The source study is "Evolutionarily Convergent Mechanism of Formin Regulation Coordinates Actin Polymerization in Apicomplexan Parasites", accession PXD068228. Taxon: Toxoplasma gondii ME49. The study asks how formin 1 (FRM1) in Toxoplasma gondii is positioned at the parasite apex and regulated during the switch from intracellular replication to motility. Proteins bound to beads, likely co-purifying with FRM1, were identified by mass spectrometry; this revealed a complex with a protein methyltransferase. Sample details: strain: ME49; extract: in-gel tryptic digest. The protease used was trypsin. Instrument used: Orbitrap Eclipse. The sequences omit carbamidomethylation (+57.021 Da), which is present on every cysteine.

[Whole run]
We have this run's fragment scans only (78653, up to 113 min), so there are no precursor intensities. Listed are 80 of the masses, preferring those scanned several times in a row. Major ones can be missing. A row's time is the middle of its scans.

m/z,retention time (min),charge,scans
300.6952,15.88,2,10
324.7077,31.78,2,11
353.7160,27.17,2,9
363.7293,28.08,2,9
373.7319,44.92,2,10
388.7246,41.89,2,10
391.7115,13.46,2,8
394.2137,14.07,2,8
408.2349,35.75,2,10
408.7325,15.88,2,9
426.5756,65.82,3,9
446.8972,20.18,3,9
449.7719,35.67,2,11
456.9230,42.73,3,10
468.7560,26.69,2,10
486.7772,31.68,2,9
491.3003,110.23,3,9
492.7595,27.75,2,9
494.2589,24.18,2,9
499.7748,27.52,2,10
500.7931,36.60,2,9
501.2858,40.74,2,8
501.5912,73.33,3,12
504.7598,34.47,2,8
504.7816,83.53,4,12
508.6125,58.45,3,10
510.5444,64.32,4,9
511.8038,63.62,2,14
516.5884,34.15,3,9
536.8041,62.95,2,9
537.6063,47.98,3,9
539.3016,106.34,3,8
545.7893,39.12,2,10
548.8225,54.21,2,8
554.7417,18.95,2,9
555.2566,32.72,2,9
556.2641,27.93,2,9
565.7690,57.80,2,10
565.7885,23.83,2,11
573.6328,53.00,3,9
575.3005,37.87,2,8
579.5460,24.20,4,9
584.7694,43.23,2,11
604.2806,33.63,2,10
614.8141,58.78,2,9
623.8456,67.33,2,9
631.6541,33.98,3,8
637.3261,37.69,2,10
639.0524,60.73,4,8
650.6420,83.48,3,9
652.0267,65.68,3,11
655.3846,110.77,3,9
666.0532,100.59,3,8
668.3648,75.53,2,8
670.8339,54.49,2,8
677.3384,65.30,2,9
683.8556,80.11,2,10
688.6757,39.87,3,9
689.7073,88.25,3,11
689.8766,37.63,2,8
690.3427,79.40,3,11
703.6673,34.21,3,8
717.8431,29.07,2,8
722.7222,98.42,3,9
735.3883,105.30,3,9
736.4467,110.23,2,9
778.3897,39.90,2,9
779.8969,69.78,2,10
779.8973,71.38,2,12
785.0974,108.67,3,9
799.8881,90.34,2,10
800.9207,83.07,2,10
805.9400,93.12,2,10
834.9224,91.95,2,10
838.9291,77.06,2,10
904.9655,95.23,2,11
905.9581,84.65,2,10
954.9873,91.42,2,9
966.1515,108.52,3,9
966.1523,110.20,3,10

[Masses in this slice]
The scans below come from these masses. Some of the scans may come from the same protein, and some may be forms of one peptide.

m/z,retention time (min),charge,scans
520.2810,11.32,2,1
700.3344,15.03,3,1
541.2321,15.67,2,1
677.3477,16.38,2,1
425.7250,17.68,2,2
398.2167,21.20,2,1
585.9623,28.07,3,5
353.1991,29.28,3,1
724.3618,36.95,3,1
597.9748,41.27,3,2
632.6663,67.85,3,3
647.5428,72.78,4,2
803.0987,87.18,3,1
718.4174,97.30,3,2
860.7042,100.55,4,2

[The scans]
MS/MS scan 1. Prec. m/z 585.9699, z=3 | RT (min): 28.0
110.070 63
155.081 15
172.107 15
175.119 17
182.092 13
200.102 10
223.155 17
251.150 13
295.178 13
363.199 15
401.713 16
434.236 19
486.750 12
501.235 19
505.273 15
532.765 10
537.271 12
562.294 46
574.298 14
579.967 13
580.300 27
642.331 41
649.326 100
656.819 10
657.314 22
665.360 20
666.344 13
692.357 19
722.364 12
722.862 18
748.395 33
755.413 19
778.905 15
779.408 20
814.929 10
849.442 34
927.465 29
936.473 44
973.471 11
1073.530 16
Interpreted peaks: 175.119 [y1 +R]; 363.199 [y3 +TS]; 434.236 [y4 +A]; 505.273 [y5 +A]; 562.294 [y6 +G]; 649.326 [y7 +S]; 748.395 [y8 +V]; 849.442 [y9 +T]; 936.473 [y10 +S]; 1073.530 [y11 +H]; 537.271 [y11(2+)]; 722.364 [y14(2+) +LQE]; 778.905 [y15(2+) +L]; 200.102 [b2 +QA]; 656.819 [y13-H2O(2+)]; 657.314 [y13-NH3(2+)]; 182.092 [b2-H2O]; 295.178 [b3-H2O]; 665.360 [b6-H2O]; 666.344 [b6-NH3]; 401.713 [b7-H2O(2+)]; 172.107 [a2]; 579.967 [prec-H2O(3+)]; 580.300 [prec-NH3(3+)]; 110.070 [imm(H)]; 722.862 [y14(2+) M+1]; 779.408 [y15(2+) M+1]
Assignment: QALLQEHSTVSGAATSR
Est. probability: 0.99
Source protein: non-specific serine/threonine protein kinase (TGME49_253440, S8FAN7)
Looks chimeric with: HLCAPLHGDIPQNQR/3 at m/z 585.96, with 251.150 [b2]; 642.331 [y5]; 692.357 [b6]; 755.413 [y6]; 927.465 [y8]

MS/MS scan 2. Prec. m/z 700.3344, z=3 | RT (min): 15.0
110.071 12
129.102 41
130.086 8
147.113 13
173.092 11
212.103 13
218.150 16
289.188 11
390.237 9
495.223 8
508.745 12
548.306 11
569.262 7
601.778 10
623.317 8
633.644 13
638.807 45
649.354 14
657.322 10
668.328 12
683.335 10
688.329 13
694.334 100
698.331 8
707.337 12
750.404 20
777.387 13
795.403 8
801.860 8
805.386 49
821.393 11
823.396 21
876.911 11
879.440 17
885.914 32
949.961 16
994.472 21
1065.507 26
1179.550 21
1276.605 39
Interpreted peaks: 147.113 [y1 +K]; 218.150 [y2 +A]; 289.188 [y3 +A]; 390.237 [y4 +T]; 548.306 [y6 +SA]; 649.354 [y7 +T]; 750.404 [y8 +T]; 879.440 [y9 +E]; 994.472 [y10 +D]; 1065.507 [y11 +A]; 1179.550 [y12 +N]; 1276.605 [y13 +P]; 638.807 [y13(2+)]; 707.337 [y14(2+) +H]; 821.393 [y16(2+) +EV]; 885.914 [y17(2+) +E]; 949.961 [y18(2+) +K]; 633.644 [y18(3+)]; 657.322 [y19(3+) +A]; 823.396 [b7]; 129.102 [y1-H2O]; 130.086 [y1-NH3]; 698.331 [y14-H2O(2+)]; 876.911 [y17-H2O(2+)]; 569.262 [b5-H2O]; 668.328 [b6-H2O]; 805.386 [b7-H2O]; 508.745 [b9-H2O(2+)]; 601.778 [b11-H2O(2+)]; 173.092 [a2]; 795.403 [a7]; 694.334 [prec-H2O(3+)]; 212.103 [int(PN)]; 495.223 [int(EEVH)]; 110.071 [imm(H)]
Assignment: EAKEEVHPNADETTSATAAK
Est. probability: 0.99
Source protein: non-specific serine/threonine protein kinase (TGME49_253440, S8FAN7)

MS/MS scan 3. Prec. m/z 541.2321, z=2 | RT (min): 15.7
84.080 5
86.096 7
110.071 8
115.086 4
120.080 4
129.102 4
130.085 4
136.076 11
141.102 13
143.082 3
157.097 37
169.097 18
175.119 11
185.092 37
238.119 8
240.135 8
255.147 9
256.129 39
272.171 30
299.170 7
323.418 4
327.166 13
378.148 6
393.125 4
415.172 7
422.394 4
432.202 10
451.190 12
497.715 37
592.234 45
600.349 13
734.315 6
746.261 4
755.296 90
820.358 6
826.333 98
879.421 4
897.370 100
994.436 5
Interpreted peaks: 175.119 [y1 +R]; 272.171 [y2 +P]; 432.202 [y3 +C]; 592.234 [y4 +C]; 755.296 [y5 +Y]; 378.148 [y5(2+)]; 826.333 [y6 +A]; 897.370 [y7 +A]; 497.715 [y8(2+) +P]; 185.092 [b2 +SP]; 256.129 [b3 +A]; 327.166 [b4 +A]; 255.147 [y2-NH3]; 415.172 [y3-NH3]; 238.119 [b3-H2O]; 157.097 [a2]; 299.170 [a4]; 115.086 [int(AA-CO)]; 141.102 [int(PA-CO)]; 143.082 [int(AA)]; 169.097 [int(PA)]; 240.135 [int(PAA)]; 136.076 [imm(Y)]
Assignment: SPAAYCCPR
Est. probability: 0.99
Source protein: non-specific serine/threonine protein kinase (TGME49_253440, S8FAN7)

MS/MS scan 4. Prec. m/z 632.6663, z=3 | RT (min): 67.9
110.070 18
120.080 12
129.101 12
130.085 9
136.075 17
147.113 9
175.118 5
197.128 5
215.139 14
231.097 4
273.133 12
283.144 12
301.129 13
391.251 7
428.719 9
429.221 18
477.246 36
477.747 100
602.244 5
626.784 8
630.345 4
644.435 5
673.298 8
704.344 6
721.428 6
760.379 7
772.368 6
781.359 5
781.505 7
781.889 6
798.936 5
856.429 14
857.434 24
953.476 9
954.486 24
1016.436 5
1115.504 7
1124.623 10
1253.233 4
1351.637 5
Interpreted peaks: 147.113 [y1 +K]; 644.435 [y6]; 781.505 [y7 +H]; 391.251 [y7(2+)]; 1124.623 [y10 +DEV]; 301.129 [b2 +HY]; 673.298 [b6]; 772.368 [b7 +V]; 1016.436 [b9 +DE]; 1115.504 [b10 +V]; 626.784 [b11(2+) +H]; 129.101 [y1-H2O]; 130.085 [y1-NH3]; 273.133 [a2]; 110.070 [imm(H)]; 136.075 [imm(Y)]
Assignment: HYTEAAVDEVHLLTAVK
Est. probability: 0.90
Source protein: non-specific serine/threonine protein kinase (TGME49_253440, S8FAN7)

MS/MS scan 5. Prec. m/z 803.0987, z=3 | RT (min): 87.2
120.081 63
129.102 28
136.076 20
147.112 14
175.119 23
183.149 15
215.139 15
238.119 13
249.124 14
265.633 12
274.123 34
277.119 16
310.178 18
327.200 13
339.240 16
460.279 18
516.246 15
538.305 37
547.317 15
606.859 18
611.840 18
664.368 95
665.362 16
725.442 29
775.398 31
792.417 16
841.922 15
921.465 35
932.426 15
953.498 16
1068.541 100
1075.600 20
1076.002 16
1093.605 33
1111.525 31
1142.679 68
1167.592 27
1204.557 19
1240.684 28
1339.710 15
Interpreted peaks: 147.112 [y1 +K]; 310.178 [y2 +Y]; 664.368 [y6]; 792.417 [y7 +Q]; 921.465 [y8 +E]; 1068.541 [y9 +F]; 1167.592 [y10 +V]; 841.922 [y15(2+)]; 274.123 [b2 +IC]; 725.442 [b6]; 460.279 [b8(2+) +PP]; 1093.605 [b10 +SS]; 547.317 [b10(2+)]; 1240.684 [b11 +F]; 129.102 [y1-H2O]; 775.398 [y7-NH3]; 1075.600 [b10-H2O]; 538.305 [b10-H2O(2+)]; 611.840 [b11-H2O(2+)]; 249.124 [int(FE-CO)]; 277.119 [int(FE)]; 339.240 [int(IKP)]; 516.246 [int(PPSSF)]; 120.081 [imm(F)]; 136.076 [imm(Y)]
Assignment: ICIKPLPPSSFVFEQPSAVYK
Est. probability: 0.99
Source protein: non-specific serine/threonine protein kinase (TGME49_253440, S8FAN7)

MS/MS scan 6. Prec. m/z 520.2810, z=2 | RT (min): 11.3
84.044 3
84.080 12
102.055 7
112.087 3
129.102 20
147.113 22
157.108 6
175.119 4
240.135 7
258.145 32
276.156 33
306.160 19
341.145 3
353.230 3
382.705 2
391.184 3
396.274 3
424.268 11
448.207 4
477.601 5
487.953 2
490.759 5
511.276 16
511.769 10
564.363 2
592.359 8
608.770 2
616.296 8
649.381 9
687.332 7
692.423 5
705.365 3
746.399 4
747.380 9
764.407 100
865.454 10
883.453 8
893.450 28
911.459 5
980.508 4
Interpreted peaks: 147.113 [y1 +K]; 276.156 [y2 +E]; 391.184 [y3 +D]; 448.207 [y4 +G]; 616.296 [y6 +PA]; 687.332 [y7 +A]; 883.453 [y9 +PV]; 353.230 [b3 +RPV]; 424.268 [b4 +A]; 592.359 [b6 +PA]; 649.381 [b7 +G]; 764.407 [b8 +D]; 382.705 [b8(2+)]; 893.450 [b9 +E]; 129.102 [y1-H2O]; 258.145 [y2-H2O]; 746.399 [b8-H2O]; 747.380 [b8-NH3]; 396.274 [a4]; 564.363 [a6]; 865.454 [a9]; 511.276 [prec-H2O(2+)]; 511.769 [prec-NH3(2+)]; 240.135 [int(APA)]; 341.145 [int(PAGD)]; 84.044 [imm(E-H2O)]; 84.080 [imm(K-NH3)]; 102.055 [imm(E)]; 112.087 [imm(R-NH3)]
Assignment: RPVAPAGDEK
Est. probability: 0.99
Source protein: non-specific serine/threonine protein kinase (TGME49_253440, S8FAN7)

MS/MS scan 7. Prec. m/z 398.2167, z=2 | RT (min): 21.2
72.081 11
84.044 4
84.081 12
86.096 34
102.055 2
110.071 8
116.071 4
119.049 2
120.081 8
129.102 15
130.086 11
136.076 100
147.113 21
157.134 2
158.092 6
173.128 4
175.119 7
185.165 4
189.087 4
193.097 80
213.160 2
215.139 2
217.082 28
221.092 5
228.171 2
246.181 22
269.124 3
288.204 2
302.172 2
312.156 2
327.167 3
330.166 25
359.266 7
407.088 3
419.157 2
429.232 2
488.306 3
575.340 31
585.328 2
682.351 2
Interpreted peaks: 147.113 [y1 +K]; 246.181 [y2 +V]; 359.266 [y3 +I]; 488.306 [y4 +E]; 575.340 [y5 +S]; 221.092 [b2 +GY]; 129.102 [y1-H2O]; 130.086 [y1-NH3]; 228.171 [y2-H2O]; 419.157 [b4-H2O]; 193.097 [a2]; 185.165 [int(IV-CO)]; 189.087 [int(SE-CO)]; 213.160 [int(IV)]; 217.082 [int(SE)]; 312.156 [int(SEI-H2O)]; 330.166 [int(SEI)]; 429.232 [int(SEIV)]; 72.081 [imm(V)]; 84.044 [imm(E-H2O)]; 84.081 [imm(K-NH3)]; 86.096 [imm(L/I)]; 102.055 [imm(E)]; 136.076 [imm(Y)]
Assignment: GYSEIVK
Est. probability: 0.99
Source protein: non-specific serine/threonine protein kinase (TGME49_253440, S8FAN7)

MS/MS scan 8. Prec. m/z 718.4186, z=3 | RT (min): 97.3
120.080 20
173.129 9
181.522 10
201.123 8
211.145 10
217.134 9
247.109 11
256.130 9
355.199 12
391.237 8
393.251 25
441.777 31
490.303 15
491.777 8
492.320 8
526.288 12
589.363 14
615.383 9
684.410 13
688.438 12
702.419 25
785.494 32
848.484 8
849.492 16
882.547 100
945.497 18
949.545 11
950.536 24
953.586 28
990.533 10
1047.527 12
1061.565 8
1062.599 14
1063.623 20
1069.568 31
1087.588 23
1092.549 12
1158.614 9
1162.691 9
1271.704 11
Interpreted peaks: 393.251 [y3 +VFK]; 492.320 [y4 +V]; 688.438 [y6 +PV]; 785.494 [y7 +P]; 882.547 [y8 +P]; 441.777 [y8(2+)]; 953.586 [y9 +A]; 211.145 [b2 +LP]; 615.383 [b6]; 702.419 [b7 +S]; 1087.588 [b11]; 1271.704 [b13 +LA]; 684.410 [b7-H2O]; 1069.568 [b11-H2O]; 173.129 [int(LS-CO)]; 201.123 [int(LS)]; 391.237 [int(PPPV)]; 490.303 [int(PPPVV)]; 120.080 [imm(F)]
Assignment: LPPPPLSPNSSLAPPPVVVFK
Est. probability: 0.99
Source protein: non-specific serine/threonine protein kinase (TGME49_253440, S8FAN7)

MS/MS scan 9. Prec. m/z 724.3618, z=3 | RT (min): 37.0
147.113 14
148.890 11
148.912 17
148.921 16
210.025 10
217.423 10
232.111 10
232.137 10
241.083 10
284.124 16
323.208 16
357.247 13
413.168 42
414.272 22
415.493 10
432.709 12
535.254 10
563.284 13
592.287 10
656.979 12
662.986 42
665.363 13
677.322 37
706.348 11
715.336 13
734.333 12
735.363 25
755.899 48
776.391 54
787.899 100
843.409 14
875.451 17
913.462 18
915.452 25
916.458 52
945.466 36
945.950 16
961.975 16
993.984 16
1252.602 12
Interpreted peaks: 232.137 [y2 +GR]; 563.284 [y5 +TTE]; 677.322 [y6 +N]; 776.391 [y7 +V]; 875.451 [y8 +V]; 1252.602 [y11 +EM(+15.99)T]; 787.899 [y14(2+) +PPK]; 945.466 [y17(2+) +GEE]; 993.984 [y18(2+) +P]; 662.986 [y18(3+)]; 755.899 [y14-CH4SO(2+)]; 843.409 [y15-H2O(2+)]; 961.975 [b18-NH3(2+)]; 284.124 [int(PGE)]; 323.208 [int(PPK)]; 413.168 [int(PGEE)]
Assignment: LAPGEEPPKEM(+15.99)TVVNTTEGR
Est. probability: 0.90
Source protein: non-specific serine/threonine protein kinase (TGME49_253440, S8FAN7)

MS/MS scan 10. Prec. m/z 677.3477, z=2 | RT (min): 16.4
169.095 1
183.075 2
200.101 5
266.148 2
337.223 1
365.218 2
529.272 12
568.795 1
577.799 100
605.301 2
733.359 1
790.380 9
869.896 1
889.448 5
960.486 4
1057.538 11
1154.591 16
Interpreted peaks: 605.301 [y7]; 733.359 [y8 +Q]; 790.380 [y9 +G]; 889.448 [y10 +V]; 960.486 [y11 +A]; 1057.538 [y12 +P]; 529.272 [y12(2+)]; 1154.591 [y13 +P]; 577.799 [y13(2+)]; 200.101 [b2 +AQ]; 568.795 [y13-H2O(2+)]; 183.075 [b2-NH3]; 169.095 [int(PA)]; 266.148 [int(PPA)]; 365.218 [int(PPAV)]
Assignment: AQPPAVGQSSAAGGR
Est. probability: 0.99
Source protein: non-specific serine/threonine protein kinase (TGME49_253440, S8FAN7)

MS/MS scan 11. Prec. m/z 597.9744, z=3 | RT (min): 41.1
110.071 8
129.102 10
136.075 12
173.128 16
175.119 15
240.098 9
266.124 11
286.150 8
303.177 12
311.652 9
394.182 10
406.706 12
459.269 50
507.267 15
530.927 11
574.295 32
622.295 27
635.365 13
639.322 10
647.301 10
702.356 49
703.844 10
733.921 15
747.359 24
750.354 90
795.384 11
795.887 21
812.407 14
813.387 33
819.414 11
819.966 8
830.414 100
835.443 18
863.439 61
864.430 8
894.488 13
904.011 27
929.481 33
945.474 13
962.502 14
Interpreted peaks: 175.119 [y1 +R]; 303.177 [y2 +Q]; 459.269 [y4 +GV]; 574.295 [y5 +D]; 702.356 [y6 +Q]; 830.414 [y7 +Q]; 929.481 [y8 +V]; 266.124 [b2 +HQ]; 394.182 [b3 +Q]; 507.267 [b4 +L]; 622.295 [b5 +D]; 311.652 [b5(2+)]; 750.354 [b6 +Q]; 863.439 [b7 +L]; 962.502 [b8 +V]; 286.150 [y2-NH3]; 812.407 [y7-H2O]; 813.387 [y7-NH3]; 406.706 [y7-H2O(2+)]; 819.414 [y14-NH3(2+)]; 945.474 [b8-NH3]; 835.443 [a7]; 110.071 [imm(H)]
Assignment: HQQLDQLVQQDGVQR
Est. probability: 0.99
Source protein: non-specific serine/threonine protein kinase (TGME49_253440, S8FAN7)

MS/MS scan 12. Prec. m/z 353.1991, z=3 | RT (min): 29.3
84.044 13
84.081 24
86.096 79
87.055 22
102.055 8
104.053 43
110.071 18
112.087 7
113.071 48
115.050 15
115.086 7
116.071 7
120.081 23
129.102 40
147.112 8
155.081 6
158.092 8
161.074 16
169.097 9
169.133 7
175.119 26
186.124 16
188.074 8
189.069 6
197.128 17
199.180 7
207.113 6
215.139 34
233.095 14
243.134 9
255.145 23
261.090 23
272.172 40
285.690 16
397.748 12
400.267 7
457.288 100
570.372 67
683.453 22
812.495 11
Interpreted peaks: 175.119 [y1 +R]; 272.172 [y2 +P]; 400.267 [y3 +K]; 457.288 [y4 +G]; 570.372 [y5 +L]; 285.690 [y5(2+)]; 683.453 [y6 +L]; 812.495 [y7 +E]; 115.050 [b2 +GG]; 158.092 [y1-NH3]; 255.145 [y2-NH3]; 397.748 [y7-H2O(2+)]; 87.055 [a2]; 161.074 [int(GM-CO)]; 186.124 [int(GK)]; 189.069 [int(GM)]; 215.139 [int(EL-CO)]; 233.095 [int(ME-CO)]; 243.134 [int(EL)]; 261.090 [int(ME)]; 84.044 [imm(E-H2O)]; 84.081 [imm(K-NH3)]; 86.096 [imm(L/I)]; 102.055 [imm(E)]; 104.053 [imm(M)]; 112.087 [imm(R-NH3)]
Assignment: GGMELLGKPR
Est. probability: 0.99
Source protein: non-specific serine/threonine protein kinase (TGME49_253440, S8FAN7)

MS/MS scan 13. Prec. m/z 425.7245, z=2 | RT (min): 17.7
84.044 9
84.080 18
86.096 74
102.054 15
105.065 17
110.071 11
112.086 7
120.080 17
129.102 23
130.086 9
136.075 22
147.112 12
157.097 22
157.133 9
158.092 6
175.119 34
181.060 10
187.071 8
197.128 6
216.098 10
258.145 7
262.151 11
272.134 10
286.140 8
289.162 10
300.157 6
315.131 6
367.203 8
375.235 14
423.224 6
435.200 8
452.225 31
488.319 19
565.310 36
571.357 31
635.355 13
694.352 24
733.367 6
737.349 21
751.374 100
Interpreted peaks: 175.119 [y1 +R]; 289.162 [y2 +N]; 452.225 [y3 +Y]; 565.310 [y4 +I]; 694.352 [y5 +E]; 751.374 [y6 +G]; 157.097 [b2 +VG]; 286.140 [b3 +E]; 158.092 [y1-NH3]; 272.134 [y2-NH3]; 435.200 [y3-NH3]; 733.367 [y6-H2O]; 129.102 [a2]; 258.145 [a3]; 187.071 [int(GE)]; 300.157 [int(GEI)]; 84.044 [imm(E-H2O)]; 86.096 [imm(L/I)]; 102.054 [imm(E)]; 112.086 [imm(R-NH3)]; 136.075 [imm(Y)]
Assignment: VGEIYNR
Est. probability: 0.99
Source protein: non-specific serine/threonine protein kinase (TGME49_253440, S8FAN7)

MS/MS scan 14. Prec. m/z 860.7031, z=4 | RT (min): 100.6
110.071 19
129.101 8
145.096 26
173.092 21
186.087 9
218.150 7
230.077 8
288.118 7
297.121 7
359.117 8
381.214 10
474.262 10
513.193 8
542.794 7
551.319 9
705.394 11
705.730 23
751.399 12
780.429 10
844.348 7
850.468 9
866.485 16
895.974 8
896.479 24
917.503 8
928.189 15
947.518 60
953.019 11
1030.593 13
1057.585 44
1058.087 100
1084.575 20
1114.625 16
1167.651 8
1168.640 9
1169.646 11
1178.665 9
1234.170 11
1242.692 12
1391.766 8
Interpreted peaks: 218.150 [y2 +AK]; 381.214 [y3 +Y]; 551.319 [y5 +GI]; 751.399 [y7 +AE]; 850.468 [y8 +V]; 947.518 [y9 +P]; 474.262 [y9(2+)]; 1084.575 [y10 +H]; 542.794 [y10(2+)]; 895.974 [y16(2+)]; 1057.585 [y19(2+) +PLL]; 705.394 [y19(3+)]; 173.092 [b2 +TA]; 288.118 [b3 +D]; 844.348 [b9]; 129.101 [y1-H2O]; 1169.646 [y21-NH3(2+)]; 513.193 [b6-H2O]; 145.096 [a2]; 186.087 [int(QG)]; 230.077 [int(DGG)]; 359.117 [int(DGGE)]; 110.071 [imm(H)]; 705.730 [y19(3+) M+1]; 1058.087 [y19(2+) M+1]
Assignment: TADGGEQGQLQQLPLLHDDLLLHPVAEGIYAK
Est. probability: 0.90
Source protein: non-specific serine/threonine protein kinase (TGME49_253440, S8FAN7)

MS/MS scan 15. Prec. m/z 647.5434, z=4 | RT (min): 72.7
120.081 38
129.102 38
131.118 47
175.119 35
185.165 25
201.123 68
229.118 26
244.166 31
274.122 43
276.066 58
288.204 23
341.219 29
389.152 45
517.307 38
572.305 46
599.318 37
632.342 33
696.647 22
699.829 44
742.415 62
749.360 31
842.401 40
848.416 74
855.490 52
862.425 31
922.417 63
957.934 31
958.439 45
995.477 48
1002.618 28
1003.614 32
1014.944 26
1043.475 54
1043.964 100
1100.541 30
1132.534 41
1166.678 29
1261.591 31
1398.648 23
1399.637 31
Interpreted peaks: 175.119 [y1 +R]; 517.307 [y4 +IQT]; 632.342 [y5 +D]; 848.416 [y7 +TD]; 995.477 [y8 +F]; 1132.534 [y9 +H]; 1261.591 [y10 +E]; 1398.648 [y11 +H]; 699.829 [y11(2+)]; 749.360 [y12(2+) +V]; 842.401 [y13(2+) +W]; 922.417 [y14(2+) +C]; 957.934 [y15(2+) +A]; 1014.944 [y16(2+) +N]; 1043.475 [y17(2+) +G]; 274.122 [b2 +LC]; 389.152 [b3 +D]; 201.123 [int(DL-CO)]; 229.118 [int(DL)]; 276.066 [int(CD)]; 120.081 [imm(F)]; 958.439 [y15(2+) M+1]
Assignment: LCDLGNACWVHEHFTDDIQTR
Est. probability: 0.99
Source protein: non-specific serine/threonine protein kinase (TGME49_253440, S8FAN7)

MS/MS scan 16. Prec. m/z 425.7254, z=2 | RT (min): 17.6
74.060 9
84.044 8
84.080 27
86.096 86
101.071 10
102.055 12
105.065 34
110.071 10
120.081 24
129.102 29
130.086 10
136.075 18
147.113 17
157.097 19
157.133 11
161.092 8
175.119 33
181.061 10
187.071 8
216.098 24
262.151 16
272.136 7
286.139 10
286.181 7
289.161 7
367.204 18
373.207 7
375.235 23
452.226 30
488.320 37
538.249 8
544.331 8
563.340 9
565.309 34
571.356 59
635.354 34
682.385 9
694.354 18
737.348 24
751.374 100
The same precursor as scan 13 and at about the same time. The peaks in common include that scan's b2, b3, y1, y2, y3, y4, y5 and y6.
Interpreted peaks: 175.119 [y1 +R]; 289.161 [y2 +N]; 452.226 [y3 +Y]; 565.309 [y4 +I]; 694.354 [y5 +E]; 751.374 [y6 +G]; 157.097 [b2 +VG]; 286.139 [b3 +E]; 272.136 [y2-NH3]; 129.102 [a2]; 187.071 [int(GE)]; 84.044 [imm(E-H2O)]; 86.096 [imm(L/I)]; 102.055 [imm(E)]; 136.075 [imm(Y)]
Assignment: VGEIYNR
Est. probability: 0.99
Source protein: non-specific serine/threonine protein kinase (TGME49_253440, S8FAN7)

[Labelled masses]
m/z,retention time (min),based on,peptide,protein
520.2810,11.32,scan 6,RPVAPAGDEK,non-specific serine/threonine protein kinase (S8FAN7)
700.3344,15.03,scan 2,EAKEEVHPNADETTSATAAK,non-specific serine/threonine protein kinase (S8FAN7)
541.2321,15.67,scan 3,SPAAYCCPR,non-specific serine/threonine protein kinase (S8FAN7)
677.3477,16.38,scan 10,AQPPAVGQSSAAGGR,non-specific serine/threonine protein kinase (S8FAN7)
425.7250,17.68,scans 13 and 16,VGEIYNR,non-specific serine/threonine protein kinase (S8FAN7)
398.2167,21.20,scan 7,GYSEIVK,non-specific serine/threonine protein kinase (S8FAN7)
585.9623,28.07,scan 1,QALLQEHSTVSGAATSR,non-specific serine/threonine protein kinase (S8FAN7)
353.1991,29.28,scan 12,GGMELLGKPR,non-specific serine/threonine protein kinase (S8FAN7)
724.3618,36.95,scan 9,LAPGEEPPKEM(+15.99)TVVNTTEGR,non-specific serine/threonine protein kinase (S8FAN7)
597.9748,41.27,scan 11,HQQLDQLVQQDGVQR,non-specific serine/threonine protein kinase (S8FAN7)
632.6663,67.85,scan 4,HYTEAAVDEVHLLTAVK,non-specific serine/threonine protein kinase (S8FAN7)
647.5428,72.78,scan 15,LCDLGNACWVHEHFTDDIQTR,non-specific serine/threonine protein kinase (S8FAN7)
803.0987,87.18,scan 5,ICIKPLPPSSFVFEQPSAVYK,non-specific serine/threonine protein kinase (S8FAN7)
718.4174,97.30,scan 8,LPPPPLSPNSSLAPPPVVVFK,non-specific serine/threonine protein kinase (S8FAN7)
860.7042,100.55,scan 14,TADGGEQGQLQQLPLLHDDLLLHPVAEGIYAK,non-specific serine/threonine protein kinase (S8FAN7)

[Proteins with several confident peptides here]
- Scans 1, 2, 3, 4, 5, 6, 7, 8, 9, 10, 11, 12, 13, 14, 15 and 16: 15 peptides of non-specific serine/threonine protein kinase (TGME49_253440, S8FAN7). These scans cover residues 91-100, 309-315, 355-371, 385-391, 407-427, 595-614, 673-681, 727-736, 742-773, 811-872, 1246-1260, 1335-1351 and 1703-1717 of its 1763 residues.